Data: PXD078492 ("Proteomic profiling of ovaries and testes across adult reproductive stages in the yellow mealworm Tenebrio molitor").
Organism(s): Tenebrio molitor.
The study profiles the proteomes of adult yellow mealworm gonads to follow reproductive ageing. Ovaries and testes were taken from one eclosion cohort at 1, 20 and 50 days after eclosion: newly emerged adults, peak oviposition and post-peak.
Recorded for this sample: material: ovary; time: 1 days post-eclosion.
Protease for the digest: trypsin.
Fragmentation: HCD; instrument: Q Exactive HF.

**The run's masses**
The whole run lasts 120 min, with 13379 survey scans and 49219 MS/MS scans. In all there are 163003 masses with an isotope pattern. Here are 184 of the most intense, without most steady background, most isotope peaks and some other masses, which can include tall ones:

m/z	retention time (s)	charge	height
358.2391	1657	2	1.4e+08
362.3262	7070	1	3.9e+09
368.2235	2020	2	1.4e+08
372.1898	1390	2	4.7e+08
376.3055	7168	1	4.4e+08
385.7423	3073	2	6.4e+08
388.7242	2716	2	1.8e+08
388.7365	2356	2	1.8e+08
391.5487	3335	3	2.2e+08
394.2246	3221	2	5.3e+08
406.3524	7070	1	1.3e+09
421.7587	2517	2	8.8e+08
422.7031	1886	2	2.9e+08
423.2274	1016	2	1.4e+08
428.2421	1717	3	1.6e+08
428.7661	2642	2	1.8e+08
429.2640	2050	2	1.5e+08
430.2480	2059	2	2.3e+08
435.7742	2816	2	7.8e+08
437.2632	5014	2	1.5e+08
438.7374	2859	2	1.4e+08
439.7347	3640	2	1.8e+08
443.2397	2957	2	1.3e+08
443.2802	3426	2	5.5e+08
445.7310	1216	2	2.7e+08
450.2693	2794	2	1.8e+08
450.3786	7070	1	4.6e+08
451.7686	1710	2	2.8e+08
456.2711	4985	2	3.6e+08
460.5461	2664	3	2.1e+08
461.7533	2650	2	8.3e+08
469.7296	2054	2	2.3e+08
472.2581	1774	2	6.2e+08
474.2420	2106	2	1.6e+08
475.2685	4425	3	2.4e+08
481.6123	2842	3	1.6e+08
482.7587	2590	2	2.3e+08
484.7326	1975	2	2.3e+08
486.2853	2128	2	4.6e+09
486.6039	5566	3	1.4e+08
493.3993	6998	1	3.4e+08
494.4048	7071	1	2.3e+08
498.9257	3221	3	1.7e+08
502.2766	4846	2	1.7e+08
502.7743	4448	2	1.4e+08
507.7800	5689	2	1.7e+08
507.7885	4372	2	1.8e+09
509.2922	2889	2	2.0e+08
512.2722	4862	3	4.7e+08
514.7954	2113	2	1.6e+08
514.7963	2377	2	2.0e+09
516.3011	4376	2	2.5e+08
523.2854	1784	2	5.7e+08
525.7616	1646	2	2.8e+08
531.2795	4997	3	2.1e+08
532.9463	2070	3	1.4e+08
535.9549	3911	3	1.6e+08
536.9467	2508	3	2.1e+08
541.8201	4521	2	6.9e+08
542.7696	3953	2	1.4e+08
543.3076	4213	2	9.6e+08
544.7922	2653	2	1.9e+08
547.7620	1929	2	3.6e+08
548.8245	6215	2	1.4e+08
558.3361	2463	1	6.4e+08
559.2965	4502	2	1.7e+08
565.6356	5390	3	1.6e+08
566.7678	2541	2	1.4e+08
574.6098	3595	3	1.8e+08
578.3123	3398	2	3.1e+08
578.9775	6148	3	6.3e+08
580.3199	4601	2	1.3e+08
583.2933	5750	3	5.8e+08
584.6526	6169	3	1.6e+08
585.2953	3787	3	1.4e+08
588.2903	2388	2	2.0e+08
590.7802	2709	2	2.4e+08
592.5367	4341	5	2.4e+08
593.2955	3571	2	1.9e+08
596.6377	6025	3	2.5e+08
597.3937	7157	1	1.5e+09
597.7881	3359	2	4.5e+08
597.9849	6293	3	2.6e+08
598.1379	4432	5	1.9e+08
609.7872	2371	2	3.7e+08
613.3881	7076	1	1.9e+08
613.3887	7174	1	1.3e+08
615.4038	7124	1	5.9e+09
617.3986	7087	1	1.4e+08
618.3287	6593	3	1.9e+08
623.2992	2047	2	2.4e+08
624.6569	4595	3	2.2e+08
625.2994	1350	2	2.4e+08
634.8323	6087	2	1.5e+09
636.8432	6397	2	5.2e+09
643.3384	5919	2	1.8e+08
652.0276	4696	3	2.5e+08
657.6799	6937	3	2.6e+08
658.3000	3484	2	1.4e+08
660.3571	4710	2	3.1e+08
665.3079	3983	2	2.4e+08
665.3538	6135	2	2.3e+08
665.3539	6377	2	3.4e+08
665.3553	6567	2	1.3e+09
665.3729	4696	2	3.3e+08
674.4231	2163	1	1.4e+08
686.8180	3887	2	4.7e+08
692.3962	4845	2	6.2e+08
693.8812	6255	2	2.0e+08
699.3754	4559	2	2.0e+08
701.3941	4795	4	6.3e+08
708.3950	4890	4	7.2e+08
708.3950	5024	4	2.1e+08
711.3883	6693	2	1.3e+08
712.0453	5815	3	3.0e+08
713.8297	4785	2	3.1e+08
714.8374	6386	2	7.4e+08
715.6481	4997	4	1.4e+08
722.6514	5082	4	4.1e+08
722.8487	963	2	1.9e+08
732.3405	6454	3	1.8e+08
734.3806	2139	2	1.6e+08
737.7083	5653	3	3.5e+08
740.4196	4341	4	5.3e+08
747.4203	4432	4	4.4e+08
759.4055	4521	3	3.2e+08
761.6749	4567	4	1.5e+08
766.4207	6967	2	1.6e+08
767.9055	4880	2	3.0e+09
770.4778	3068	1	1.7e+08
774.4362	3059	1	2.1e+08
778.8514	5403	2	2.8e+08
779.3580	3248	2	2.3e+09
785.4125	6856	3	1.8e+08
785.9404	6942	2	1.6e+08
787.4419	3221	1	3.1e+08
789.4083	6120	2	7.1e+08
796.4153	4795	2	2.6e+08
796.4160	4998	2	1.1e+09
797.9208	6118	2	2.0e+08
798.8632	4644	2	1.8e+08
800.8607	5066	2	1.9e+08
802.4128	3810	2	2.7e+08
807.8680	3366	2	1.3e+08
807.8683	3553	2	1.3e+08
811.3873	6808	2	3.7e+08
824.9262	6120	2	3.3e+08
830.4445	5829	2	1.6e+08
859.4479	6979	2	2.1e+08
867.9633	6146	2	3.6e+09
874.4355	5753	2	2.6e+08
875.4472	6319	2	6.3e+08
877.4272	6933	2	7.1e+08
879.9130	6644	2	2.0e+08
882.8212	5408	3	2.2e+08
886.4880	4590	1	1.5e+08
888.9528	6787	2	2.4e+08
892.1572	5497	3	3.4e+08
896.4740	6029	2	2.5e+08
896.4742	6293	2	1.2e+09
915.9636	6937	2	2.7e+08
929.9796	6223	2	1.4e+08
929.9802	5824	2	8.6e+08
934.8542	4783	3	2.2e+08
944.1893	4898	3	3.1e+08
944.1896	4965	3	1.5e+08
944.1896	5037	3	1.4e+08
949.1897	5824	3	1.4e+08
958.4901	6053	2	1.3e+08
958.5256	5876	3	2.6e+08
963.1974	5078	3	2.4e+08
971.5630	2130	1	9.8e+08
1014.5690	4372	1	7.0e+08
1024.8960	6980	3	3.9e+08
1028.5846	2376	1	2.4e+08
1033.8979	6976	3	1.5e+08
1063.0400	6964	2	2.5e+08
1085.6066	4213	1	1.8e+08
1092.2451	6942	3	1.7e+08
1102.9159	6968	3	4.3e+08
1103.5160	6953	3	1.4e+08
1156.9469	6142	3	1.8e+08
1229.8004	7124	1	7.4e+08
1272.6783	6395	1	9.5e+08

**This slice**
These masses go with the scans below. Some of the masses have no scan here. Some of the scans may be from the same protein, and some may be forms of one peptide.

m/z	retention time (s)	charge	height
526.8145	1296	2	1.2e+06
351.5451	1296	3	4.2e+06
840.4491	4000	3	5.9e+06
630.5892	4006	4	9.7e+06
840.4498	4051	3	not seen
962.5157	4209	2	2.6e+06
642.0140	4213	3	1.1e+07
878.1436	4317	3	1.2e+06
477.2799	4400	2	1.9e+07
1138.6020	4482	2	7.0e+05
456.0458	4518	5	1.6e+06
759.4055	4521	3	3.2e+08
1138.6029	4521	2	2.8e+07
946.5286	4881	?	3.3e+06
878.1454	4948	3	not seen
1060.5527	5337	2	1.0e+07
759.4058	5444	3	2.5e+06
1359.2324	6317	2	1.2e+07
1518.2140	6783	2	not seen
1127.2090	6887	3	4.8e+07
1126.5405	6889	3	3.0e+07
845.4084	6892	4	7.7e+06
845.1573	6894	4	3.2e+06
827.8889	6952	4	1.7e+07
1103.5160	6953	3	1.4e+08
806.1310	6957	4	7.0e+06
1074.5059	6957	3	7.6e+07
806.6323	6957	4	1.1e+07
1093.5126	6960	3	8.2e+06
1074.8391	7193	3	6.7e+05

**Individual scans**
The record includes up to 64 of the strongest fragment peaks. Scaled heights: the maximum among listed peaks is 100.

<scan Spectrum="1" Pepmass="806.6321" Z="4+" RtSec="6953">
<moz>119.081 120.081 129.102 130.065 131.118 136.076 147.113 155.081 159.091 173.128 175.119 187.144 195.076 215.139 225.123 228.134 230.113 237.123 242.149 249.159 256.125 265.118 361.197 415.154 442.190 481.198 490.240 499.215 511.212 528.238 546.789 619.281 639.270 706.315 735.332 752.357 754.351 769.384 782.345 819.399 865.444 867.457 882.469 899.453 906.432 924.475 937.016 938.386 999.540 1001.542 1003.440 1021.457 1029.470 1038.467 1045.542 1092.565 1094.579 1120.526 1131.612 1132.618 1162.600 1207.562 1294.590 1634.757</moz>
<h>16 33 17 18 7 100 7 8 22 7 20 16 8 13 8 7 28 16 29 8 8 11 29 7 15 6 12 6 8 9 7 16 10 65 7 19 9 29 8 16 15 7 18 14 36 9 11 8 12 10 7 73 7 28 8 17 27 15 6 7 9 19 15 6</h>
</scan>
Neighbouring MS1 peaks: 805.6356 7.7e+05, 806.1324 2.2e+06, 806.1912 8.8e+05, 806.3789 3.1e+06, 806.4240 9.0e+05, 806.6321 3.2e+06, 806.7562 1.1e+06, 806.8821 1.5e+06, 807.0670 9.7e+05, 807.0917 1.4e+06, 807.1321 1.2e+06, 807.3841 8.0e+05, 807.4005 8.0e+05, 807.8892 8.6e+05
What each peak is:
* 136.076 = immonium Y
* 1021.457 = y8
* 706.315 = y5
* 906.432 = y7
* 769.384 = b7
* 242.149 = b2
* 361.197 = y2
* 1038.467 = y19²⁺
* 159.091 = immonium W
* 175.119 = y1
* 752.357 = b7-NH3
* 1207.562 = y10
* 882.469 = b8
* 619.281 = y4
* 237.123 = int. YT-CO
* 819.399 = y6
* 865.444 = b8-NH3
* 1120.526 = y9
* 442.190 = int. PGTGE
* 1294.590 = y11
* 490.240 = y3
* 265.118 = int. YT
* 155.081 = int. PG
* 225.123 = b2-NH3
* 415.154 = int. NDNA
* 1003.440 = y8-H2O
* 1029.470 = y19-H2O²⁺
* 228.134 = int. IN
* 499.215 = int. PGTGEG
* 1634.757 = y14
Suggested sequence: IQINDNALYTPGTGEGPWSSVDSLSEEWR via the M+2 peak
How sure: very strong

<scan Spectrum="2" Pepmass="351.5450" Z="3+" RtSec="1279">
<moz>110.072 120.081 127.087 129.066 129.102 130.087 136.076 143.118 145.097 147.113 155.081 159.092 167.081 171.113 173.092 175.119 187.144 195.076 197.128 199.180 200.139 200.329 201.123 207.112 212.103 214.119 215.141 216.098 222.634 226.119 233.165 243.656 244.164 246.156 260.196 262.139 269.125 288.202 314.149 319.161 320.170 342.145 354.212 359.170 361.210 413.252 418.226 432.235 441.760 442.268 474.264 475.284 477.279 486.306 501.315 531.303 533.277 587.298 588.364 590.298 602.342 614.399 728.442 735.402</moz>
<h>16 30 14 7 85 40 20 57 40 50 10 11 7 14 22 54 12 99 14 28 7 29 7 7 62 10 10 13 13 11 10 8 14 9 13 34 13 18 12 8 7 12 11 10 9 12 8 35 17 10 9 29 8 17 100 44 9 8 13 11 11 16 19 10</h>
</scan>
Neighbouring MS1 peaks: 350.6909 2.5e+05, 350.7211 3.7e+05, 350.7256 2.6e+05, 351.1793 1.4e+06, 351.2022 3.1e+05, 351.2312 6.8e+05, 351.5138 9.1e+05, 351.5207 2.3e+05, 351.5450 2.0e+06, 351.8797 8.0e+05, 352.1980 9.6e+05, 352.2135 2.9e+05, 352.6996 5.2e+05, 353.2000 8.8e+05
What each peak is:
* 501.315 = y4
* 143.118 = a2
* 175.119 = y1
* 728.442 = y6
* 441.760 = y8²⁺
* 614.399 = y5
* 171.113 = b2
* 269.125 = int. GPN
* 413.252 = y7²⁺
* 226.119 = int. AGP
* 477.279 = y9²⁺
* 200.139 = a3
Suggested sequence: VAGPNIPTKR
How sure: very strong

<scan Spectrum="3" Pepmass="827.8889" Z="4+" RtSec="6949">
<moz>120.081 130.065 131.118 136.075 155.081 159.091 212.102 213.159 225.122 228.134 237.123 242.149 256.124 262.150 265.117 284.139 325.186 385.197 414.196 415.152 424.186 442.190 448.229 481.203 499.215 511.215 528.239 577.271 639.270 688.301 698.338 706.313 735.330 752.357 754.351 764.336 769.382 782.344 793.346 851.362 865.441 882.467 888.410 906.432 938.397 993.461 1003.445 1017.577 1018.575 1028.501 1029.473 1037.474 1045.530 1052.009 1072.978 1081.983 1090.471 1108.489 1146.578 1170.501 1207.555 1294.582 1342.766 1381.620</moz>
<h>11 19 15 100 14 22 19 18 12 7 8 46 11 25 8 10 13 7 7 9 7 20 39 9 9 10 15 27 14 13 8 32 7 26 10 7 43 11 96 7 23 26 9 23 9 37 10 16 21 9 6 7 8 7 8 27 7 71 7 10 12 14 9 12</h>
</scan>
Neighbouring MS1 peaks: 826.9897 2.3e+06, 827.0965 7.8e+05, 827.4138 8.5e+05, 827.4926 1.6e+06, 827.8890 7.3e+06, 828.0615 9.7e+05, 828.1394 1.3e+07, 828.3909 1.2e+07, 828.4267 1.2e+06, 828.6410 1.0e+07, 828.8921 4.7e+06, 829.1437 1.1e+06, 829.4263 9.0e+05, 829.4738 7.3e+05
What each peak is:
* 136.075 = immonium Y
* 793.346 = y6
* 1108.489 = y9
* 242.149 = b2
* 769.382 = b7
* 448.229 = y3
* 993.461 = y8
* 706.313 = y5
* 1081.983 = y20²⁺
* 577.271 = y4
* 752.357 = b7-NH3
* 882.467 = b8
* 262.150 = y2
* 906.432 = y7
* 865.441 = b8-NH3
* 159.091 = immonium W
* 442.190 = int. PGTGE
* 155.081 = int. PG
* 1294.582 = y11
* 688.301 = y5-H2O
* 1207.555 = y10
* 1381.620 = y12
* 225.122 = b2-NH3
* 284.139 = int. PW
* 499.215 = int. PGTGEG
* 1028.501 = b9-NH3
* 1045.530 = b9
* 265.117 = int. YT
* 1072.978 = y20-H2O²⁺
* 237.123 = int. YT-CO
* 698.338 = b6
* 228.134 = int. IN
* 1090.471 = y9-H2O
* 414.196 = int. DNAL
* 1146.578 = b10
Suggested sequence: IQINDNALYTPGTGEGPWSSVDSLSEEWRS
How sure: very strong

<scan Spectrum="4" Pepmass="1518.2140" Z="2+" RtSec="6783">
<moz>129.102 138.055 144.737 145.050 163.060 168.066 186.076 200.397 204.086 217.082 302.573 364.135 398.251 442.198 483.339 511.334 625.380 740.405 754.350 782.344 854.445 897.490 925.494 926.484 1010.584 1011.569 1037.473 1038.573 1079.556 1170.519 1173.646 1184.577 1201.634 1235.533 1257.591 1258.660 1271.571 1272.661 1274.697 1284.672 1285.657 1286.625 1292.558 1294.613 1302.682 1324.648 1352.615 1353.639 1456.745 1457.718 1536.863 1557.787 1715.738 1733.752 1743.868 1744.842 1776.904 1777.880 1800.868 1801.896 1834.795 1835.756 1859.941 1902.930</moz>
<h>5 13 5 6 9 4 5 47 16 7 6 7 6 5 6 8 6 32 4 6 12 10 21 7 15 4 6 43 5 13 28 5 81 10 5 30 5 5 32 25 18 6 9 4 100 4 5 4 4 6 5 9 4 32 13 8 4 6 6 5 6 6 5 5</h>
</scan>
What each peak is:
* 1302.682 = b11
* 1201.634 = b10
* 1038.573 = b9
* 740.405 = b6
* 1733.752 = y17
* 1284.672 = b11-H2O
* 925.494 = b8
* 1285.657 = b11-NH3
* 1743.868 = b16
* 854.445 = b7
* 1235.533 = y11
* 897.490 = a8
* 1292.558 = y12
* 1557.787 = b14
* 511.334 = b4
* 364.135 = y3
* 217.082 = int. SE
* 483.339 = a4
* 398.251 = b3
* 1800.868 = b17
* 625.380 = b5
* 1834.795 = y18
* 1456.745 = b13
* 1715.738 = y17-H2O
Suggested sequence: RIQINDNALYTPGTGEGPWSSVDSLSEE
How sure: very strong

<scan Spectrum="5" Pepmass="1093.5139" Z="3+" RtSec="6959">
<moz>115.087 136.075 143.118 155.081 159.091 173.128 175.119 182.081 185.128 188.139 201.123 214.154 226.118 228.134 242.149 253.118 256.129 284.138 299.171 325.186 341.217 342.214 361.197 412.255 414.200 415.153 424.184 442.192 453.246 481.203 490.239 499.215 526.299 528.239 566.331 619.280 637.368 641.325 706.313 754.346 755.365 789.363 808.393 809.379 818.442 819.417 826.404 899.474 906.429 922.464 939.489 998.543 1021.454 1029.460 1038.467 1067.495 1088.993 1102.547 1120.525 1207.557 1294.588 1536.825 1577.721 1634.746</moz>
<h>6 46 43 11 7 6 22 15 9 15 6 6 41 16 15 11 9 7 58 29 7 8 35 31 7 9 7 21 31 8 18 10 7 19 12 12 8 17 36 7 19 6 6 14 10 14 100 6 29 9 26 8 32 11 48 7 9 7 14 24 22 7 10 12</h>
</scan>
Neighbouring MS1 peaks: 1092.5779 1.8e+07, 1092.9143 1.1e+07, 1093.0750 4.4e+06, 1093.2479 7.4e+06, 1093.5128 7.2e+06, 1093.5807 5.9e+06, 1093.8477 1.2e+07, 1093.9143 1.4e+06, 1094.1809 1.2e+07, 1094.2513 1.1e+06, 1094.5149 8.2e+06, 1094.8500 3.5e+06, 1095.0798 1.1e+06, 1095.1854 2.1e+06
What each peak is:
* 826.404 = b7
* 299.171 = b2
* 1038.467 = y19²⁺
* 136.075 = immonium Y
* 143.118 = a1
* 706.313 = y5
* 361.197 = y2
* 1021.454 = y8
* 412.255 = b3
* 906.429 = y7
* 939.489 = b8
* 1207.557 = y10
* 1294.588 = y11
* 175.119 = y1
* 442.192 = int. PGTGE
* 755.365 = b6
* 490.239 = y3
* 641.325 = b5
* 228.134 = int. IN
* 242.149 = int. QI
* 1120.525 = y9
* 809.379 = b7-NH3
* 1634.746 = y14
* 619.280 = y4
* 155.081 = int. PG
* 1029.460 = y19-H2O²⁺
* 1577.721 = y13
* 499.215 = int. PGTGEG
* 256.129 = int. TPG
* 415.153 = int. NDNA
* 185.128 = int. AL
* 922.464 = b8-NH3
* 1088.993 = y20²⁺
* 159.091 = immonium W
* 414.200 = int. DNAL
* 284.138 = int. PW
* 526.299 = b4
* 1102.547 = b9
* 214.154 = int. QI-CO
* 173.128 = int. SL-CO
* 201.123 = int. SL
* 789.363 = y13²⁺
* 808.393 = b7-H2O
Suggested sequence: (cam)-IQINDNALYTPGTGEGPWSSVDSLSEEWR
How sure: moderate

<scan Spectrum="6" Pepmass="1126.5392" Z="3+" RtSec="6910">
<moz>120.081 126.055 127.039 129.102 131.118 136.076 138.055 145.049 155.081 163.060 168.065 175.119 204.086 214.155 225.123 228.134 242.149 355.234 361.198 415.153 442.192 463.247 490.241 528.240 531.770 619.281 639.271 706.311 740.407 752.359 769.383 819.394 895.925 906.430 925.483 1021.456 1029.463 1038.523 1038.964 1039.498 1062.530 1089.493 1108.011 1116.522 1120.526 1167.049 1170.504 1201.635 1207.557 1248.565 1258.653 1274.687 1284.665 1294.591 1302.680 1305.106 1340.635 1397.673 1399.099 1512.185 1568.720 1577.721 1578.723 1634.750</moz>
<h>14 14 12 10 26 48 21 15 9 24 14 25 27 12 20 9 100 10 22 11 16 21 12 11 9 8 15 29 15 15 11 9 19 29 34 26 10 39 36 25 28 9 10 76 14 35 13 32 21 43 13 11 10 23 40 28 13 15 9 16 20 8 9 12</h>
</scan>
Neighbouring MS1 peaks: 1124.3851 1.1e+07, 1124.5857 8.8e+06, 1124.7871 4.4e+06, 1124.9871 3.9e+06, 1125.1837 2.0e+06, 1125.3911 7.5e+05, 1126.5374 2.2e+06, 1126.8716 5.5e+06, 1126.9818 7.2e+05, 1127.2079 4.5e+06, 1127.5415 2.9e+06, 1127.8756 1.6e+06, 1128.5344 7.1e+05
Relative to scan 4, the neutral mass is about 342.18 Da heavier. The peaks in common include that scan's b6, b8, b10 and b11. Shifted by that mass: that scan's y3 to 706.311 (y5 here), y11 to 1577.721 (y13 here), y12 to 1634.750 (y14 here).
What each peak is:
* 136.076 = immonium Y
* 1302.680 = b11
* 925.483 = b8
* 1201.635 = b10
* 906.430 = y7
* 706.311 = y5
* 1021.456 = y8
* 175.119 = y1
* 1294.591 = y11
* 361.198 = y2
* 463.247 = b8²⁺
* 1207.557 = y10
* 442.192 = int. PGTGE
* 740.407 = b6
* 1120.526 = y9
* 490.241 = y3
* 1634.750 = y14
* 1274.687 = a11
* 1029.463 = y19-H2O²⁺
* 355.234 = int. IQI
* 1284.665 = b11-H2O
* 819.394 = y6
* 1578.723 = y13+i
* 619.281 = y4
* 1577.721 = y13
Suggested sequence: RIQINDNALYTPGTGEGPWSSVDSLSEEWR
How sure: very strong

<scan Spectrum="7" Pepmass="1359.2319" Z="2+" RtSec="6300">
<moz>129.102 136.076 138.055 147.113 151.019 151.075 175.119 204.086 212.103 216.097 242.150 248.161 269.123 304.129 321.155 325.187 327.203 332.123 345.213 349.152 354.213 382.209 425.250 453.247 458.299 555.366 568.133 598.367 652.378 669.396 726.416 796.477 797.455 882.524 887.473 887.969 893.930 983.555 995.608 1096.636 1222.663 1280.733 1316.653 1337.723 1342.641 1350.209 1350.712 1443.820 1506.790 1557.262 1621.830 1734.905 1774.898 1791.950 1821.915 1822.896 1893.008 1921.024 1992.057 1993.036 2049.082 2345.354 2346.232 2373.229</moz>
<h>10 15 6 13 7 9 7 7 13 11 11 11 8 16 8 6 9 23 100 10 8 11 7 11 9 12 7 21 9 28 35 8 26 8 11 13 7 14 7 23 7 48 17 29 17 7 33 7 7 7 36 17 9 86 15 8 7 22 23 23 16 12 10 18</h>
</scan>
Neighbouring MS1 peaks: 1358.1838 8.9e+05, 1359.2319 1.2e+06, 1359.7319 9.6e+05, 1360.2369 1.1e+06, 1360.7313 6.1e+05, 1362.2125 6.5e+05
What each peak is:
* 345.213 = y3
* 1621.830 = b16
* 726.416 = y7
* 1350.712 = prec-NH3²⁺
* 669.396 = y6
* 797.455 = y8
* 1096.636 = y11
* 1992.057 = b20
* 1921.024 = b19
* 598.367 = b5
* 2373.229 = b24
* 1734.905 = b17
* 2049.082 = b21
* 1821.915 = b18
* 983.555 = y10
* 147.113 = y1
* 212.103 = int. PN
* 242.150 = b2
* 248.161 = y2
* 382.209 = int. GPNI
* 2346.232 = y24-NH3
* 129.102 = y1-H2O
* 458.299 = y4
* 652.378 = y6-NH3
* 327.203 = y3-H2O
* 269.123 = int. GPN
* 796.477 = b7
* 1222.663 = b12
* 1350.209 = prec-H2O²⁺
* 1506.790 = b15
* 325.187 = int. PNI
Suggested sequence: (carb)-VVISRPTGPSGQGNLDISVAGPNIPTK
How sure: moderate

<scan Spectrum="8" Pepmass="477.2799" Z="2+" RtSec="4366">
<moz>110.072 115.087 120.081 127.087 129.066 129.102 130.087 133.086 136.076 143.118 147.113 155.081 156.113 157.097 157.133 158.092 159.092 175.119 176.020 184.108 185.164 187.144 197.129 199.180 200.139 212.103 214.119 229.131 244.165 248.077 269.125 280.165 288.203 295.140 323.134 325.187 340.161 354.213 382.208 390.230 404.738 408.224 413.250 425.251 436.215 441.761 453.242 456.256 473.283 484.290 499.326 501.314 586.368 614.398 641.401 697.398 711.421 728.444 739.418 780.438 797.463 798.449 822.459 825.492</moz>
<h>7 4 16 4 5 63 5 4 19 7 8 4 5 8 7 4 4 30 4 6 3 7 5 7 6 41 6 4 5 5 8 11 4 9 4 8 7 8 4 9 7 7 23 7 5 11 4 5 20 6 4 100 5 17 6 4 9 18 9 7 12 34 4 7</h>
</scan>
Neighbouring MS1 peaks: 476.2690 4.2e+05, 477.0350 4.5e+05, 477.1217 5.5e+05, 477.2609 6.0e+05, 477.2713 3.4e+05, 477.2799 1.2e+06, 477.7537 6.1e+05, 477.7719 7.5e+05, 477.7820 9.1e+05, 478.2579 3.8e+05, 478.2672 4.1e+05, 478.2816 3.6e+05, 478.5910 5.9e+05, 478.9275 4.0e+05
Compared with scan 2, this peptide measures about 99.07 Da lighter. Shared peaks include scan 2's y1, y4, y5, y6, y7²⁺ and y8²⁺.
What each peak is:
* 501.314 = y4
* 175.119 = y1
* 413.250 = y7²⁺
* 728.444 = y6
* 614.398 = y5
* 441.761 = y8²⁺
* 711.421 = y6-NH3
* 325.187 = int. PNI
* 269.125 = int. GPN
* 425.251 = a5
* 404.738 = y7-NH3²⁺
* 340.161 = b4
* 825.492 = y7
* 484.290 = y4-NH3
* 129.066 = b2
* 436.215 = b5-NH3
* 382.208 = int. GPNI
* 158.092 = y1-NH3
* 453.242 = b5
* 323.134 = b4-NH3
Suggested sequence: AGPNIPTKR
How sure: very strong

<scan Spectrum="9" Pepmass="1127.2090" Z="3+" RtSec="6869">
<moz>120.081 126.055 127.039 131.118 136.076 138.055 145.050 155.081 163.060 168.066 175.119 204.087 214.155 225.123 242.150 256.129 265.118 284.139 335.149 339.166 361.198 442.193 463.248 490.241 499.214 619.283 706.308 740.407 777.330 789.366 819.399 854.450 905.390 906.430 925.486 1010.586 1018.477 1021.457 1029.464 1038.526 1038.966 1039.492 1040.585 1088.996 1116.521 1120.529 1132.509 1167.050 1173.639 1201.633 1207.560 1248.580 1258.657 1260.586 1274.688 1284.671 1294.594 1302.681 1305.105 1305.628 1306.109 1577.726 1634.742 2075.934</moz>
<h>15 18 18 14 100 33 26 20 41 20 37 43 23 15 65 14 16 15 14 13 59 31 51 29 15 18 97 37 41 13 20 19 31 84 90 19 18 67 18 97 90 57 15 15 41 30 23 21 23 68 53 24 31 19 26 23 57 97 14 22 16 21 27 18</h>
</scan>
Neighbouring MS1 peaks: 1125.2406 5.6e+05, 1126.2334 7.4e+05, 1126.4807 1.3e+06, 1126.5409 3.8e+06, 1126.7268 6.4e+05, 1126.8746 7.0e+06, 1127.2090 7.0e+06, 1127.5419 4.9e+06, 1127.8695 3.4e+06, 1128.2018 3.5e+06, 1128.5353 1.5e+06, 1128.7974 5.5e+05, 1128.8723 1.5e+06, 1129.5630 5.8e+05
What each peak is:
* 136.076 = immonium Y
* 1302.681 = b11
* 925.486 = b8
* 906.430 = y7
* 1201.633 = b10
* 1021.457 = y8
* 242.150 = int. IQ
* 361.198 = y2
* 1294.594 = y11
* 1207.560 = y10
* 463.248 = b8²⁺
* 740.407 = b6
* 175.119 = y1
* 442.193 = int. PGTGE
* 1120.529 = y9
* 490.241 = y3
* 1634.742 = y14
* 1274.688 = a11
* 1284.671 = b11-H2O
* 214.155 = int. IQ-CO
* 1173.639 = a10
* 1577.726 = y13
* 819.399 = y6
* 155.081 = int. PG
* 854.450 = b7
* 619.283 = y4
* 2075.934 = y19
* 1029.464 = y19-H2O²⁺
* 265.118 = int. YT
* 284.139 = int. PW
* 499.214 = int. PGTGEG
* 1088.996 = y20²⁺
* 256.129 = int. TPG
* 789.366 = y13²⁺
Suggested sequence: RIQINDNALYTPGTGEGPWSSVDSLSEEWR via the M+2 peak
How sure: very strong

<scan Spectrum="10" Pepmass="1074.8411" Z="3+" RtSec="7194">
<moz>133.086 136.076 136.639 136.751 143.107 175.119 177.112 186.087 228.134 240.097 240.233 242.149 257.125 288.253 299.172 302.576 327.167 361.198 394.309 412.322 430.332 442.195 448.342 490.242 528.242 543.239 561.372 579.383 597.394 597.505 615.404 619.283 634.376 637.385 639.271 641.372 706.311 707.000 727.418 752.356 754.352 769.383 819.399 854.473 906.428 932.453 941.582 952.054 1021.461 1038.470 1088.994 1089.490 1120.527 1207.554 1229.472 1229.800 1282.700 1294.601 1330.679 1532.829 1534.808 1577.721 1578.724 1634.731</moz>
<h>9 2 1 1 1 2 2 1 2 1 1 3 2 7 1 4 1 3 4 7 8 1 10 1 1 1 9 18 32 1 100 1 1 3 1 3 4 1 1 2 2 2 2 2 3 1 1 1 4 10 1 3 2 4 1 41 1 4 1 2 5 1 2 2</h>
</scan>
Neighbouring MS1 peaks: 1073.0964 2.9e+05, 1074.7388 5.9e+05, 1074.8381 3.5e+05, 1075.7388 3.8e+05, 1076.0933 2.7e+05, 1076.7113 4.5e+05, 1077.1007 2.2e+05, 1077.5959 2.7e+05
What each peak is:
* 1038.470 = y19²⁺
* 1021.461 = y8
* 706.311 = y5
* 1294.601 = y11
* 1207.554 = y10
* 906.428 = y7
* 1089.490 = y20²⁺+i
* 361.198 = y2
* 242.149 = b2
* 136.076 = immonium Y
* 175.119 = y1
* 1120.527 = y9
* 1634.731 = y14
* 752.356 = b7-NH3
* 769.383 = b7
* 1578.724 = y13+i
* 819.399 = y6
* 1088.994 = y20²⁺
* 1577.721 = y13
* 490.242 = y3
* 619.283 = y4
Suggested sequence: IQINDNALYTPGTGEGPWSSVDSLSEEWR via the M+1 peak
How sure: very strong

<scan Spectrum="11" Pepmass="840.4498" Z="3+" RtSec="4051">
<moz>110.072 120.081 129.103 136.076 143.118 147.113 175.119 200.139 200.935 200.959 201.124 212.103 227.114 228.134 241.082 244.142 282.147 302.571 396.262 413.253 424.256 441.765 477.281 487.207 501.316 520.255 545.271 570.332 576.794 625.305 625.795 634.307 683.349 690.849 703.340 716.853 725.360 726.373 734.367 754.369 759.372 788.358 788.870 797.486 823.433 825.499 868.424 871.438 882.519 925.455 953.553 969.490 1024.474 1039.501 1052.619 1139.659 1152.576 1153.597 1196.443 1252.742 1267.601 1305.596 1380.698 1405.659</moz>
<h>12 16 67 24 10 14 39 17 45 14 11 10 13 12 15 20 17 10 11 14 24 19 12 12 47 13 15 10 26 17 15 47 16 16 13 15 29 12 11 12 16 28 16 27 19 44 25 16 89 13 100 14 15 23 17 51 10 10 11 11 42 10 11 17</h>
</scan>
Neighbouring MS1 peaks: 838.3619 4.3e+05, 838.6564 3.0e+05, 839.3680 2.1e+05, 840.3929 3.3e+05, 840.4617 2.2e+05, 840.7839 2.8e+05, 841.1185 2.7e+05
Relative to scan 2, the neutral mass is about 1466.71 Da heavier. The peaks in common include that scan's y1, y4, y7²⁺, y8²⁺ and y9²⁺.
What each peak is:
* 953.553 = y9
* 882.519 = y8
* 1139.659 = y11
* 634.307 = b13²⁺
* 501.316 = y4
* 825.499 = y7
* 1267.601 = b13
* 175.119 = y1
* 725.360 = b15-H2O²⁺
* 576.794 = b12²⁺
* 868.424 = b9
* 1039.501 = b11
* 244.142 = b2
* 441.765 = y8²⁺
* 625.305 = b13-H2O²⁺
* 200.139 = int. NL-CO
* 1052.619 = y10
* 690.849 = b14²⁺
* 683.349 = b7
* 625.795 = b13-NH3²⁺
* 413.253 = y7²⁺
* 925.455 = b10
* 520.255 = b11²⁺
* 227.114 = b2-NH3
* 477.281 = y9²⁺
* 228.134 = int. NL
* 1380.698 = b14
* 1252.742 = y12
* 201.124 = int. IS
* 734.367 = b15²⁺
* 1152.576 = b12
* 212.103 = int. PN
* 570.332 = y11²⁺
Suggested sequence: SRPTGPSGQGNLDISVAGPNIPTKR
How sure: very strong

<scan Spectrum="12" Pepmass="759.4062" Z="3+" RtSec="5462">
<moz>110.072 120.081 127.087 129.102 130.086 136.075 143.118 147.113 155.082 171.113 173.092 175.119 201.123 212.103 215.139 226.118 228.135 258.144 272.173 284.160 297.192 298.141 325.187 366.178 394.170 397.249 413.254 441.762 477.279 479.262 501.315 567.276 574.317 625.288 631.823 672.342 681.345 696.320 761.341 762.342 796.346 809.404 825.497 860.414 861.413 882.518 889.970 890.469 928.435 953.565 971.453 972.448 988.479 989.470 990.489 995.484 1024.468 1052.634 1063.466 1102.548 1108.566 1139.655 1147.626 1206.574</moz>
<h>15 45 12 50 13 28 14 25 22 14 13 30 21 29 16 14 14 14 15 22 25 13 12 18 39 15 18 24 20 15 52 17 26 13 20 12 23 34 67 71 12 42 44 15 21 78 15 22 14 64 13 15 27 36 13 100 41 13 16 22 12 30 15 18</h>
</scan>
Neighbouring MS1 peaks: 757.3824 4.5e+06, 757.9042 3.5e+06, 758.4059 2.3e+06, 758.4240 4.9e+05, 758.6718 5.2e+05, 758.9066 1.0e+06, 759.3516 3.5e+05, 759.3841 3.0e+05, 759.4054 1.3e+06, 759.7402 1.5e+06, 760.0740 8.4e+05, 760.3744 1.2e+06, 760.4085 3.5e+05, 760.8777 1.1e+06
Against scan 11, the neutral mass is about 243.13 Da lighter. Shared peaks include that scan's y7, y7²⁺, y8, y8²⁺, y9, y9²⁺, y10 and y11. Shifted by that mass: scan 11's b9 to 625.288 (b7 here), b13 to 1024.468 (b11 here).
What each peak is:
* 882.518 = y8
* 953.565 = y9
* 501.315 = y4
* 825.497 = y7
* 1024.468 = b11
* 1139.655 = y11
* 175.119 = y1
* 441.762 = y8²⁺
* 477.279 = y9²⁺
* 413.254 = y7²⁺
* 1206.574 = b13-H2O
* 226.118 = int. AGP
* 228.135 = a3
* 171.113 = a2
* 258.144 = int. SVA
* 1052.634 = y10
* 625.288 = b7
* 325.187 = int. PNI
* 796.346 = b9
Suggested sequence: PTGPSGQGNLDISVAGPNIPTKR
How sure: strong

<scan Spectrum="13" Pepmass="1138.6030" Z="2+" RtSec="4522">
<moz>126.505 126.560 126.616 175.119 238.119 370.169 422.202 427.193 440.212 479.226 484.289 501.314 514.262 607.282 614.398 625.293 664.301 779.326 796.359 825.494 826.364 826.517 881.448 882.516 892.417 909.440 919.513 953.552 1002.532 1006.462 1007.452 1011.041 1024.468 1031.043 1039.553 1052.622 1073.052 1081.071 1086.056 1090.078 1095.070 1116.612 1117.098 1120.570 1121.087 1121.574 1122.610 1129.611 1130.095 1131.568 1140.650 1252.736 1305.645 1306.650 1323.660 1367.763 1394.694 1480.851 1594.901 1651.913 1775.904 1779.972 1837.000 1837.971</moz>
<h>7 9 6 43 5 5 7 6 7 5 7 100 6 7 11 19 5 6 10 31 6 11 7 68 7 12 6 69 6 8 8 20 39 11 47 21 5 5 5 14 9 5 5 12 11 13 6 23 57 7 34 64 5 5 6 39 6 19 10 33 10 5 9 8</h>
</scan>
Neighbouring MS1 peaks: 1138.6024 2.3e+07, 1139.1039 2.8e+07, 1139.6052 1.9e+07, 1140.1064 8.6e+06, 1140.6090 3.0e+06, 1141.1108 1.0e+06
The same neutral mass as scan 12, at another charge, but 16 min earlier. The peaks in common include that scan's b9, b11, y1, y4, y7, y8, y9 and y10.
What each peak is:
* 501.314 = y4
* 953.552 = y9
* 882.516 = y8
* 1252.736 = y12
* 1130.095 = prec-NH3²⁺
* 1039.553 = y21²⁺
* 175.119 = y1
* 1024.468 = b11
* 1367.763 = y13
* 1651.913 = y16
* 825.494 = y7
* 1052.622 = y10
* 1011.041 = y20²⁺
* 625.293 = b7
* 1480.851 = y14
* 1090.078 = y22²⁺
* 909.440 = b10
* 614.398 = y5
* 1031.043 = y21-NH3²⁺
* 1775.904 = b19
* 796.359 = b9
* 1594.901 = y15
* 1837.000 = y18
* 1007.452 = b11-NH3
* 1006.462 = b11-H2O
* 607.282 = b7-H2O
* 892.417 = b10-NH3
* 440.212 = b5
* 484.289 = y4-NH3
* 422.202 = b5-H2O
* 881.448 = a10
* 1394.694 = b15
* 427.193 = int. PSGQG
* 779.326 = b9-NH3
* 1323.660 = b14
* 1002.532 = y20-NH3²⁺
* 370.169 = int. PSGQ
* 479.226 = b6-H2O
* 1081.071 = y22-H2O²⁺
* 1306.650 = b14-H2O+i
* 1305.645 = b14-H2O
* 664.301 = b8-H2O
* 1779.972 = y17
* 238.119 = b3-H2O
Suggested sequence: PTGPSGQGNLDISVAGPNIPTKR
How sure: very strong

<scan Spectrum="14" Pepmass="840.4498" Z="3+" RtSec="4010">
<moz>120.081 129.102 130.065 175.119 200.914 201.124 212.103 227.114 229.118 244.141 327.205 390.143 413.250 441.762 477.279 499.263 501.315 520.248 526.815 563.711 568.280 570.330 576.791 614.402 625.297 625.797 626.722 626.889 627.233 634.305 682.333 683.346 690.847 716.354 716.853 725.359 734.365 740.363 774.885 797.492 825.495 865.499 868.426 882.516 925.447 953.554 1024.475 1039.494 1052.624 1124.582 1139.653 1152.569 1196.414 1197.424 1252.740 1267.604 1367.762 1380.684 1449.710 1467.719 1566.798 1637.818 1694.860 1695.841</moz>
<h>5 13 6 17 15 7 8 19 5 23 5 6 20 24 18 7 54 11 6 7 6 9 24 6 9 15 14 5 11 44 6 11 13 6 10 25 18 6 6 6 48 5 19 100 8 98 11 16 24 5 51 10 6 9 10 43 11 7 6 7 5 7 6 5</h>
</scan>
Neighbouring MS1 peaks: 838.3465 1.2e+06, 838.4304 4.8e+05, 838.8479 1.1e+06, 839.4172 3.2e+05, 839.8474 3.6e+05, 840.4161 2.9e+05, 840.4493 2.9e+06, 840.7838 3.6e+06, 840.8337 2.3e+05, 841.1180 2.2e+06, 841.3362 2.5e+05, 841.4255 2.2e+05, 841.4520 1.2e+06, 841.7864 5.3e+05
The same precursor as scan 11. Shared peaks include that scan's y8, y8²⁺, y9, y9²⁺, y10, y11, y11²⁺ and y12.
What each peak is:
* 882.516 = y8
* 953.554 = y9
* 501.315 = y4
* 1139.653 = y11
* 825.495 = y7
* 634.305 = b13²⁺
* 1267.604 = b13
* 725.359 = b15-H2O²⁺
* 441.762 = y8²⁺
* 576.791 = b12²⁺
* 1052.624 = y10
* 244.141 = b2
* 413.250 = y7²⁺
* 227.114 = b2-NH3
* 868.426 = b9
* 734.365 = b15²⁺
* 477.279 = y9²⁺
* 175.119 = y1
* 1039.494 = b11
* 625.797 = b13-NH3²⁺
* 690.847 = b14²⁺
* 683.346 = b7
* 1367.762 = y13
* 520.248 = b11²⁺
* 1252.740 = y12
* 1152.569 = b12
* 570.330 = y11²⁺
* 625.297 = b13-H2O²⁺
* 925.447 = b10
* 212.103 = int. PN
* 1637.818 = b17
* 499.263 = b5
* 201.124 = int. IS
* 1380.684 = b14
* 1467.719 = b15
* 740.363 = b8
* 568.280 = b12-NH3²⁺
* 1449.710 = b15-H2O
* 526.815 = y10²⁺
* 682.333 = b14-NH3²⁺
* 614.402 = y5
* 774.885 = b16-H2O²⁺
* 1694.860 = b18
* 1566.798 = b16
* 229.118 = int. LD
* 327.205 = int. PTK
* 865.499 = y8-NH3
* 1124.582 = a12
Suggested sequence: SRPTGPSGQGNLDISVAGPNIPTKR
How sure: very strong

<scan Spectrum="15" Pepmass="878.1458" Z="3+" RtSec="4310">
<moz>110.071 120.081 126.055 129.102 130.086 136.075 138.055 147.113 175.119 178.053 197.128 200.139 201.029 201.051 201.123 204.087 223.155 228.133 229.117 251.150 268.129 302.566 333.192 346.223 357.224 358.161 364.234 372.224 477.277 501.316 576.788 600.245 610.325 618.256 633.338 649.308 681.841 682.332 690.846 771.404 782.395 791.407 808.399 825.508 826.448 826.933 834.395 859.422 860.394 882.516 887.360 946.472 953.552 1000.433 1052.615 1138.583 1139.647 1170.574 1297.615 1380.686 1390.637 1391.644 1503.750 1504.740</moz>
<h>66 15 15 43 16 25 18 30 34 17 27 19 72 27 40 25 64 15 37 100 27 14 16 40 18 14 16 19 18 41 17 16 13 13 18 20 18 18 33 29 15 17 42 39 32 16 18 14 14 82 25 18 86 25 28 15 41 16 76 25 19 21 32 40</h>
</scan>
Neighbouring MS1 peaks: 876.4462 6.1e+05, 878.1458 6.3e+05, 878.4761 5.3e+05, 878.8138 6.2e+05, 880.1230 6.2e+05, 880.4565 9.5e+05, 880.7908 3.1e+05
Compared with scan 11, the neutral mass is about 113.09 Da heavier. Shared peaks include scan 11's y1, y4, y7, y8, y9, y9²⁺, y10 and y11. Moved by the same mass, divided by the ion's charge: scan 11's b2 to 357.224 (b3 here), b11²⁺ to 576.788 (b12²⁺ here), b12²⁺ to 633.338 (b13²⁺ here), b13 to 1380.686 (b14 here), b13²⁺ to 690.846 (b14²⁺ here).
What each peak is:
* 953.552 = y9
* 882.516 = y8
* 501.316 = y4
* 1139.647 = y11
* 201.123 = b2
* 825.508 = y7
* 175.119 = y1
* 690.846 = b14²⁺
* 826.448 = y16²⁺
* 1052.615 = y10
* 1380.686 = b14
* 357.224 = b3
* 633.338 = b13²⁺
* 477.277 = y9²⁺
* 681.841 = b14-H2O²⁺
* 682.332 = b14-NH3²⁺
* 576.788 = b12²⁺
* 228.133 = int. VAG
* 782.395 = b16-NH3²⁺
* 1138.583 = y23²⁺
Suggested sequence: ISRPTGPSGQGNLDISVAGPNIPTKR
How sure: very strong

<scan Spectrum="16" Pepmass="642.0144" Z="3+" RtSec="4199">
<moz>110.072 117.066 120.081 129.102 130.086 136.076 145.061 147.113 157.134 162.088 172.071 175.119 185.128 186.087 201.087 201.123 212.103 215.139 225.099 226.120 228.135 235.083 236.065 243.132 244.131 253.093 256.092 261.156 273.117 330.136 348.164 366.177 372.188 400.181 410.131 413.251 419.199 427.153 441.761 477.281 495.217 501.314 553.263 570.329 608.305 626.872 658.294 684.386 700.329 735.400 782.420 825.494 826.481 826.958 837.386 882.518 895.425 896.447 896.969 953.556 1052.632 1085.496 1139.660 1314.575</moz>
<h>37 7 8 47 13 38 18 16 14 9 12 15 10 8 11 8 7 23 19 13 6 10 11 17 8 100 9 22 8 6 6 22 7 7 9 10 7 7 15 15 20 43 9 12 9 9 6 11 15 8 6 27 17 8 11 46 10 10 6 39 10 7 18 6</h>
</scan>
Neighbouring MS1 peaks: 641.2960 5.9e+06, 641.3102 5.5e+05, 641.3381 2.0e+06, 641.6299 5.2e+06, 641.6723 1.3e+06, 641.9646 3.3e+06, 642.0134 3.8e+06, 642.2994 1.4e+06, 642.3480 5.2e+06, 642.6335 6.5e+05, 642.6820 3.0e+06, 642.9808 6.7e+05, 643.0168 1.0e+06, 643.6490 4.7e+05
Against scan 13, this peptide measures about 352.17 Da lighter. The peaks in common include scan 13's y1, y4, y7, y8, y9 and y10. Shifted by that mass: that scan's b7 to 273.117 (b3 here).
What each peak is:
* 882.518 = y8
* 501.314 = y4
* 953.556 = y9
* 825.494 = y7
* 145.061 = b2
* 1139.660 = y11
* 477.281 = y9²⁺
* 441.761 = y8²⁺
* 175.119 = y1
* 226.120 = int. AGP
* 570.329 = y11²⁺
* 684.386 = y13²⁺
* 413.251 = y7²⁺
* 1052.632 = y10
* 626.872 = y12²⁺
* 256.092 = b3-NH3
* 273.117 = b3
* 427.153 = b5-NH3
* 400.181 = int. GNLD
* 117.066 = a2
* 228.135 = int. VAG
* 330.136 = b4
Suggested sequence: SGQGNLDISVAGPNIPTKR
How sure: very strong

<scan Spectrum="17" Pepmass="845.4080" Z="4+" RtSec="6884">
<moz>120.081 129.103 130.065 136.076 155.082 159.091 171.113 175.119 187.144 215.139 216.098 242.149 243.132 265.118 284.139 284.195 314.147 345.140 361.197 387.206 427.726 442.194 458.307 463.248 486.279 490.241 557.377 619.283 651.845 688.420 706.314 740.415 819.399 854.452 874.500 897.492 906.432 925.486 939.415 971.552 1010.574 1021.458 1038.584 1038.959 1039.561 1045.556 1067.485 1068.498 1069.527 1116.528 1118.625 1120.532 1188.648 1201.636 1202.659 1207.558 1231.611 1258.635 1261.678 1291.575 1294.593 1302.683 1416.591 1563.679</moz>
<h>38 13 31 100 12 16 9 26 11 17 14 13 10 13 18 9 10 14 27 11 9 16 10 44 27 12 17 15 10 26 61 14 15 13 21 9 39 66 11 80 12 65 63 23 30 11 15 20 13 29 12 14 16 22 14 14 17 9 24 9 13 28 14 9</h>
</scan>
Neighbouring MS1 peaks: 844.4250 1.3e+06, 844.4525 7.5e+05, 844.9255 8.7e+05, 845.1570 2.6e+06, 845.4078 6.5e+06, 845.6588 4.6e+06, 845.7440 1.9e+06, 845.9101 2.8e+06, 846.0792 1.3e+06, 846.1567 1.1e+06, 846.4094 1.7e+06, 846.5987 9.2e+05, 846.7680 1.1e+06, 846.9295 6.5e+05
What each peak is:
* 136.076 = immonium Y
* 925.486 = b8
* 1021.458 = y8
* 1038.584 = b9
* 706.314 = y5
* 463.248 = b8²⁺
* 906.432 = y7
* 1302.683 = b11
* 361.197 = y2
* 175.119 = y1
* 1201.636 = b10
* 284.139 = int. PW
* 442.194 = int. PGTGE
* 159.091 = immonium W
* 619.283 = y4
* 819.399 = y6
* 1120.532 = y9
* 740.415 = b6
* 1207.558 = y10
* 345.140 = int. GTGE
* 216.098 = int. GTG
* 1294.593 = y11
* 242.149 = int. IQ
* 265.118 = int. YT
* 854.452 = b7
* 490.241 = y3
* 1010.574 = a9
* 155.082 = int. PG
* 651.845 = b11²⁺
* 897.492 = a8
* 427.726 = b7²⁺
Suggested sequence: RIQINDNALYTPGTGEGPWSSVDSLSEEWR via the M+1 peak
How sure: very strong

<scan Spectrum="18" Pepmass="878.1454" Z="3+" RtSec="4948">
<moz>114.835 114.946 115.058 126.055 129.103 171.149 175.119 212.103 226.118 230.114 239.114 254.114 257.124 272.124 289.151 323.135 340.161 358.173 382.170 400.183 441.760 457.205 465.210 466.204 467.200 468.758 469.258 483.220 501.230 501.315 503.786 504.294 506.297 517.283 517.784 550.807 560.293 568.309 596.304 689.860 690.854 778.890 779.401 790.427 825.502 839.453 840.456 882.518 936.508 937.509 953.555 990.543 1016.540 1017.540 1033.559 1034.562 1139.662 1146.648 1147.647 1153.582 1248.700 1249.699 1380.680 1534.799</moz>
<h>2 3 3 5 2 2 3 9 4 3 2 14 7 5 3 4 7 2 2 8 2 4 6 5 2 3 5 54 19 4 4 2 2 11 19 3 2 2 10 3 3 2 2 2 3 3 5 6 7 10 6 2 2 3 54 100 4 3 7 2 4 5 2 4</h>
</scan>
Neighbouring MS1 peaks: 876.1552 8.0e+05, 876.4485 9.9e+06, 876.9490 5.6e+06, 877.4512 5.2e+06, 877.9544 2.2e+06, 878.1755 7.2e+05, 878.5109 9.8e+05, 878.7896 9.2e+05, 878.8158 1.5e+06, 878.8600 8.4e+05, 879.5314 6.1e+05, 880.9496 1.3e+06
The same precursor as scan 15, but 11 min later. Recurring here: scan 15's b14, b14²⁺, y1, y4, y7, y8, y9 and y11.
What each peak is:
* 936.508 = y9-NH3
* 953.555 = y9
* 882.518 = y8
* 840.456 = b17²⁺
* 1139.662 = y11
* 501.315 = y4
* 825.502 = y7
* 468.758 = y9-NH3²⁺
* 690.854 = b14²⁺
* 175.119 = y1
* 779.401 = b8-NH3
* 441.760 = y8²⁺
* 1380.680 = b14
Suggested sequence: ISRPTGPSGQGNLDISVAGPNIPTKR
How sure: strong

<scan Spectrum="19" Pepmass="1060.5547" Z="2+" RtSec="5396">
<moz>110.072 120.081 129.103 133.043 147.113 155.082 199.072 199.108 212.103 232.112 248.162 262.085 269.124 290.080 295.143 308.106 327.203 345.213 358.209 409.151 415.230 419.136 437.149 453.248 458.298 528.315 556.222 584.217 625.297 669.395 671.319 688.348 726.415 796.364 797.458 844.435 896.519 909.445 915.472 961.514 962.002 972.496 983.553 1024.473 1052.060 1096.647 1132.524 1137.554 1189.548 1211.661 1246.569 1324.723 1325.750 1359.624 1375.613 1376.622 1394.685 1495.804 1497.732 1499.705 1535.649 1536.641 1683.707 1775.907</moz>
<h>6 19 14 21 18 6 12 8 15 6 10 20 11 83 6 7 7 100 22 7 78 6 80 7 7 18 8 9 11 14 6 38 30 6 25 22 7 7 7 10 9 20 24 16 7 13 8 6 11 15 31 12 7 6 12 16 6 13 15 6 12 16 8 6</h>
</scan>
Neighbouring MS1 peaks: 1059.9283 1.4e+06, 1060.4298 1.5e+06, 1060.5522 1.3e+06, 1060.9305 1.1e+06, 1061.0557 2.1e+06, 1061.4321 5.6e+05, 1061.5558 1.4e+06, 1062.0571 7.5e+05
Against scan 13, the neutral mass is about 156.10 Da lighter. Recurring here: that scan's b7, b9, b10, b11, b15 and b19. Shifted by that mass: that scan's y4 to 345.213 (y3 here), y5 to 458.298 (y4 here), y7 to 669.395 (y6 here), y8 to 726.415 (y7 here), y9 to 797.458 (y8 here).
What each peak is:
* 345.213 = y3
* 726.415 = y7
* 797.458 = y8
* 983.553 = y10
* 147.113 = y1
* 1024.473 = b11
* 1211.661 = y12
* 129.103 = y1-H2O
* 669.395 = y6
* 1096.647 = y11
* 1495.804 = y15
* 269.124 = int. GPN
* 625.297 = b7
* 961.514 = y20²⁺
* 248.162 = y2
* 199.108 = b2
* 327.203 = y3-H2O
* 458.298 = y4
* 909.445 = b10
* 896.519 = y9
* 1394.685 = b15
* 796.364 = b9
* 1137.554 = b12
* 1775.907 = b19
Suggested sequence: PTGPSGQGNLDISVAGPNIPTK
How sure: very strong

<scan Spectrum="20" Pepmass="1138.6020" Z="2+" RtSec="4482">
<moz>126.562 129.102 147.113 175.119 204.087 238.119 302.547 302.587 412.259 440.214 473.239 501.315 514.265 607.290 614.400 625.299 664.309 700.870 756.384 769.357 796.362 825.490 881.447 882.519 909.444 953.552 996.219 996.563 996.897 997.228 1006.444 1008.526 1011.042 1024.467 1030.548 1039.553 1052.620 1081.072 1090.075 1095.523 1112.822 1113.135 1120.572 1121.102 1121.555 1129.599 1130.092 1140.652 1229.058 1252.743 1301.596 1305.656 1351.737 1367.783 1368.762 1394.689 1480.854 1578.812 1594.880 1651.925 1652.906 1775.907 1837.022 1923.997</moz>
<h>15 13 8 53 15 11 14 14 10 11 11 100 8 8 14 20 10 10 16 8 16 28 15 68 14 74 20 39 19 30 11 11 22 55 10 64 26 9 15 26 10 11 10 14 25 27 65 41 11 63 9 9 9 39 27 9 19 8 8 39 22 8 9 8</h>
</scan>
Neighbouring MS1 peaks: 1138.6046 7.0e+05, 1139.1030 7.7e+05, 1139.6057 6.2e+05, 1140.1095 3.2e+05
The same precursor as scan 13. The peaks in common include that scan's y13, y14, y15, y16, y18, y20²⁺, y21²⁺ and y22²⁺.
What each peak is:
* 501.315 = y4
* 953.552 = y9
* 882.519 = y8
* 1130.092 = prec-NH3²⁺
* 1039.553 = y21²⁺
* 1252.743 = y12
* 1024.467 = b11
* 175.119 = y1
* 1651.925 = y16
* 1367.783 = y13
* 825.490 = y7
* 1129.599 = prec-H2O²⁺
* 1052.620 = y10
* 1011.042 = y20²⁺
* 625.299 = b7
* 1480.854 = y14
* 796.362 = b9
* 1090.075 = y22²⁺
* 881.447 = a10
* 614.400 = y5
* 909.444 = b10
* 440.214 = b5
* 238.119 = b3-H2O
* 1006.444 = b11-H2O
* 664.309 = b8-H2O
* 1030.548 = y21-H2O²⁺
* 1837.022 = y18
* 1394.689 = b15
* 1081.072 = y22-H2O²⁺
* 1305.656 = b14-H2O
* 1594.880 = y15
* 607.290 = b7-H2O
* 1775.907 = b19
* 1923.997 = y19
Suggested sequence: PTGPSGQGNLDISVAGPNIPTKR
How sure: very strong

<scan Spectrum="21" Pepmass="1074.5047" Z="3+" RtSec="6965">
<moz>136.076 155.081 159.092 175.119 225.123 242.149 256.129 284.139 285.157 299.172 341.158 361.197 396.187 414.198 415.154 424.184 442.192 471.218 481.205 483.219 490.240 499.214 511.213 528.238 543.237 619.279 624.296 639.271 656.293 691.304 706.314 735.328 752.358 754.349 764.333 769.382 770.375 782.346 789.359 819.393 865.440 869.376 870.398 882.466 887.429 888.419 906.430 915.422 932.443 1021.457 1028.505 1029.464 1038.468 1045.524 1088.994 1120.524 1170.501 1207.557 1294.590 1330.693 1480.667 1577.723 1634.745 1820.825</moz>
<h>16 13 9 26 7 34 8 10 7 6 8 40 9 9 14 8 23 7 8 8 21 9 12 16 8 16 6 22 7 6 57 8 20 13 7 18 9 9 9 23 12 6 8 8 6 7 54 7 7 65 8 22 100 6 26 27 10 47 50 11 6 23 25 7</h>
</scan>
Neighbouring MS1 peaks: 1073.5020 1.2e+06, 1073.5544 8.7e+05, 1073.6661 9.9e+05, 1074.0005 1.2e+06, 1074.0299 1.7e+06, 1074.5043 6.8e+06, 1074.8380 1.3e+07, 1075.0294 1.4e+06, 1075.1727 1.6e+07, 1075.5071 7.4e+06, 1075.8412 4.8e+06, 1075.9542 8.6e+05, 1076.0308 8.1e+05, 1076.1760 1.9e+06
Against scan 3, this peptide measures about 87.03 Da lighter. The peaks in common include scan 3's b2, b7, b8 and b9. Moved by the same mass: scan 3's y2 to 175.119 (y1 here), y3 to 361.197 (y2 here), y4 to 490.240 (y3 here), y5 to 619.279 (y4 here), y6 to 706.314 (y5 here).
What each peak is:
* 1038.468 = y19²⁺
* 1021.457 = y8
* 706.314 = y5
* 906.430 = y7
* 1294.590 = y11
* 1207.557 = y10
* 361.197 = y2
* 242.149 = b2
* 1120.524 = y9
* 1088.994 = y20²⁺
* 175.119 = y1
* 1634.745 = y14
* 819.393 = y6
* 1577.723 = y13
* 442.192 = int. PGTGE
* 1029.464 = y19-H2O²⁺
* 490.240 = y3
* 752.358 = b7-NH3
* 769.382 = b7
* 136.076 = immonium Y
* 619.279 = y4
* 415.154 = int. NDNA
* 155.081 = int. PG
* 865.440 = b8-NH3
* 284.139 = int. PW
* 159.092 = immonium W
* 414.198 = int. DNAL
* 499.214 = int. PGTGEG
* 789.359 = y13²⁺
* 882.466 = b8
* 1028.505 = b9-NH3
* 256.129 = int. TPG
* 341.158 = int. GPW
* 471.218 = int. QIND
* 888.419 = y7-H2O
* 225.123 = b2-NH3
* 1480.667 = y12
* 1045.524 = b9
* 299.172 = int. NAL
Suggested sequence: IQINDNALYTPGTGEGPWSSVDSLSEEWR
How sure: very strong

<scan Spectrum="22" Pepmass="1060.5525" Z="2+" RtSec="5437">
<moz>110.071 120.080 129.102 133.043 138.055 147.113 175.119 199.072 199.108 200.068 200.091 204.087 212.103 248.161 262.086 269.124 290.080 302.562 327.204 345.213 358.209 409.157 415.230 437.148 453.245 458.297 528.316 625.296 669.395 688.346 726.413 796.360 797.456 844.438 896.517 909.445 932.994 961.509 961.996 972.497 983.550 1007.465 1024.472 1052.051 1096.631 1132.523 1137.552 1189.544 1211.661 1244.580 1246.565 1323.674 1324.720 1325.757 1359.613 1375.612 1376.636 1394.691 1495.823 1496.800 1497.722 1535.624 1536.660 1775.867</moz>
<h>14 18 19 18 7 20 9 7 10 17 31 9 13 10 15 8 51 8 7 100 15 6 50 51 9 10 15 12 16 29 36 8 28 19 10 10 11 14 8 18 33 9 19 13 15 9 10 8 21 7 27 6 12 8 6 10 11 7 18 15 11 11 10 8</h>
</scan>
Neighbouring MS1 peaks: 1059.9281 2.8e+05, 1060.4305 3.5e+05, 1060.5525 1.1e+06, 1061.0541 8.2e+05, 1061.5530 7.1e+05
Same precursor as scan 19. Recurring here: that scan's y7, y8, y9, y10, y11, y12, y15 and y20²⁺.
What each peak is:
* 345.213 = y3
* 726.413 = y7
* 983.550 = y10
* 797.456 = y8
* 1211.661 = y12
* 147.113 = y1
* 1024.472 = b11
* 129.102 = y1-H2O
* 1495.823 = y15
* 669.395 = y6
* 1096.631 = y11
* 961.509 = y20²⁺
* 1052.051 = prec-NH3²⁺
* 212.103 = int. PN
* 625.296 = b7
* 932.994 = y19²⁺
* 458.297 = y4
* 896.517 = y9
* 199.108 = b2
* 248.161 = y2
* 1137.552 = b12
* 909.445 = b10
* 269.124 = int. GPN
* 796.360 = b9
* 1394.691 = b15
* 327.204 = y3-H2O
Suggested sequence: PTGPSGQGNLDISVAGPNIPTK
How sure: very strong

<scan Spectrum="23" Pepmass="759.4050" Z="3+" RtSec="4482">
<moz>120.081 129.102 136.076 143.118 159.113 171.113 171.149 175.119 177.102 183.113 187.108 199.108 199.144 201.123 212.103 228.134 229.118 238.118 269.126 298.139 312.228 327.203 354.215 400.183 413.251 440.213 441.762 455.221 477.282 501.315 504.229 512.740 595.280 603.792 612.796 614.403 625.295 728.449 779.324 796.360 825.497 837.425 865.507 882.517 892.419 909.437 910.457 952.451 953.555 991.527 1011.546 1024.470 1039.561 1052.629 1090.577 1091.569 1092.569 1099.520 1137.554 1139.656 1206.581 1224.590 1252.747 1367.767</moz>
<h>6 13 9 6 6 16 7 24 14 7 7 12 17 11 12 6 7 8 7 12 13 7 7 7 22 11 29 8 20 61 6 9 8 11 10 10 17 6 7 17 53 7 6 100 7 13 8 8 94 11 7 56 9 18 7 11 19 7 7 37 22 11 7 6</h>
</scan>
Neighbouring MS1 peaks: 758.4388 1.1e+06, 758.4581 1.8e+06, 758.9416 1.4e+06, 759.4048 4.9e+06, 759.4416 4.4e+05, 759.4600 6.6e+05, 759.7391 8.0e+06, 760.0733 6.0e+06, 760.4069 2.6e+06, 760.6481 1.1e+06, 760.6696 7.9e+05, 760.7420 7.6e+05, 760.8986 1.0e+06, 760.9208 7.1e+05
Same neutral mass as scan 13, at another charge. Shared peaks include that scan's y5, y7, y8, y9, y10, y12, y13 and y21²⁺.
What each peak is:
* 882.517 = y8
* 953.555 = y9
* 501.315 = y4
* 1024.470 = b11
* 825.497 = y7
* 1139.656 = y11
* 441.762 = y8²⁺
* 175.119 = y1
* 1206.581 = b13-H2O
* 413.251 = y7²⁺
* 477.282 = y9²⁺
* 1052.629 = y10
* 625.295 = b7
* 796.360 = b9
* 171.113 = a2
* 909.437 = b10
* 212.103 = int. PN
* 199.108 = b2
* 440.213 = b5
* 201.123 = int. IS
* 1224.590 = b13
* 614.403 = y5
* 1039.561 = y21²⁺
* 238.118 = b3-H2O
* 1137.554 = b12
* 1252.747 = y12
* 229.118 = int. LD
* 892.419 = b10-NH3
* 187.108 = int. SV
* 400.183 = int. GNLD
* 327.203 = int. PTK
* 269.126 = int. GPN
* 183.113 = int. IS-H2O
* 228.134 = a3
* 728.449 = y6
* 159.113 = int. SV-CO
* 1367.767 = y13
Suggested sequence: PTGPSGQGNLDISVAGPNIPTKR
How sure: very strong

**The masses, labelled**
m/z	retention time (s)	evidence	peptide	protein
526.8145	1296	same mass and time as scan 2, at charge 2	VAGPNIPTKR	enp-2
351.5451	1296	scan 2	VAGPNIPTKR	enp-2
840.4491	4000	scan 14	SRPTGPSGQGNLDISVAGPNIPTKR	enp-2
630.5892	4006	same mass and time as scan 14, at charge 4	SRPTGPSGQGNLDISVAGPNIPTKR	enp-2
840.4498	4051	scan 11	SRPTGPSGQGNLDISVAGPNIPTKR	enp-2
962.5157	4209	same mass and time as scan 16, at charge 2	SGQGNLDISVAGPNIPTKR	enp-2
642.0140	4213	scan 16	SGQGNLDISVAGPNIPTKR	enp-2
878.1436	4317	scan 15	ISRPTGPSGQGNLDISVAGPNIPTKR	enp-2
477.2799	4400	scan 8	AGPNIPTKR	enp-2
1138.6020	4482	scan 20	PTGPSGQGNLDISVAGPNIPTKR	enp-2
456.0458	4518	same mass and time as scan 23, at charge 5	PTGPSGQGNLDISVAGPNIPTKR	enp-2
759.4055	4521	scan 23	PTGPSGQGNLDISVAGPNIPTKR	enp-2
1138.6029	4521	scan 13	PTGPSGQGNLDISVAGPNIPTKR	enp-2
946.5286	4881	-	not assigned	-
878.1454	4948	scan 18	ISRPTGPSGQGNLDISVAGPNIPTKR	enp-2
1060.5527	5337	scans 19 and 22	PTGPSGQGNLDISVAGPNIPTK	enp-2
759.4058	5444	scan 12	PTGPSGQGNLDISVAGPNIPTKR	enp-2
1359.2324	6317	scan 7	(carb)-VVISRPTGPSGQGNLDISVAGPNIPTK (uncertain)	enp-2, if the peptide is right
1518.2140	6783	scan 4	RIQINDNALYTPGTGEGPWSSVDSLSEE	enp-2
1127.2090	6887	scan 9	RIQINDNALYTPGTGEGPWSSVDSLSEEWR via the M+2 peak	enp-2
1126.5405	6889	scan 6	RIQINDNALYTPGTGEGPWSSVDSLSEEWR	enp-2
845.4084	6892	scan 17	RIQINDNALYTPGTGEGPWSSVDSLSEEWR via the M+1 peak	enp-2
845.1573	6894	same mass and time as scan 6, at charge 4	RIQINDNALYTPGTGEGPWSSVDSLSEEWR	enp-2
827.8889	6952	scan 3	IQINDNALYTPGTGEGPWSSVDSLSEEWRS	enp-2
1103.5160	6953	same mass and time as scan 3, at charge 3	IQINDNALYTPGTGEGPWSSVDSLSEEWRS	enp-2
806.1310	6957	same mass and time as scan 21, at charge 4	IQINDNALYTPGTGEGPWSSVDSLSEEWR	enp-2
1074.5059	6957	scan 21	IQINDNALYTPGTGEGPWSSVDSLSEEWR	enp-2
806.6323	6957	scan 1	IQINDNALYTPGTGEGPWSSVDSLSEEWR via the M+2 peak	enp-2
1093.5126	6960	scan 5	(cam)-IQINDNALYTPGTGEGPWSSVDSLSEEWR (uncertain)	enp-2, if the peptide is right
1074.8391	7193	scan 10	IQINDNALYTPGTGEGPWSSVDSLSEEWR via the M+1 peak	enp-2

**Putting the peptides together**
- Scans 1, 2, 3, 4, 6, 8, 9, 10, 11, 12, 13, 14, 15, 16, 17, 18, 19, 20, 21, 22 and 23: 11 peptides of 56 kDa early-staged encapsulation-inducing protein (enp-2, Q9Y1W6). These scans cover residues 44-99 of its 579 residues. Scans 5 and 7 may belong here too.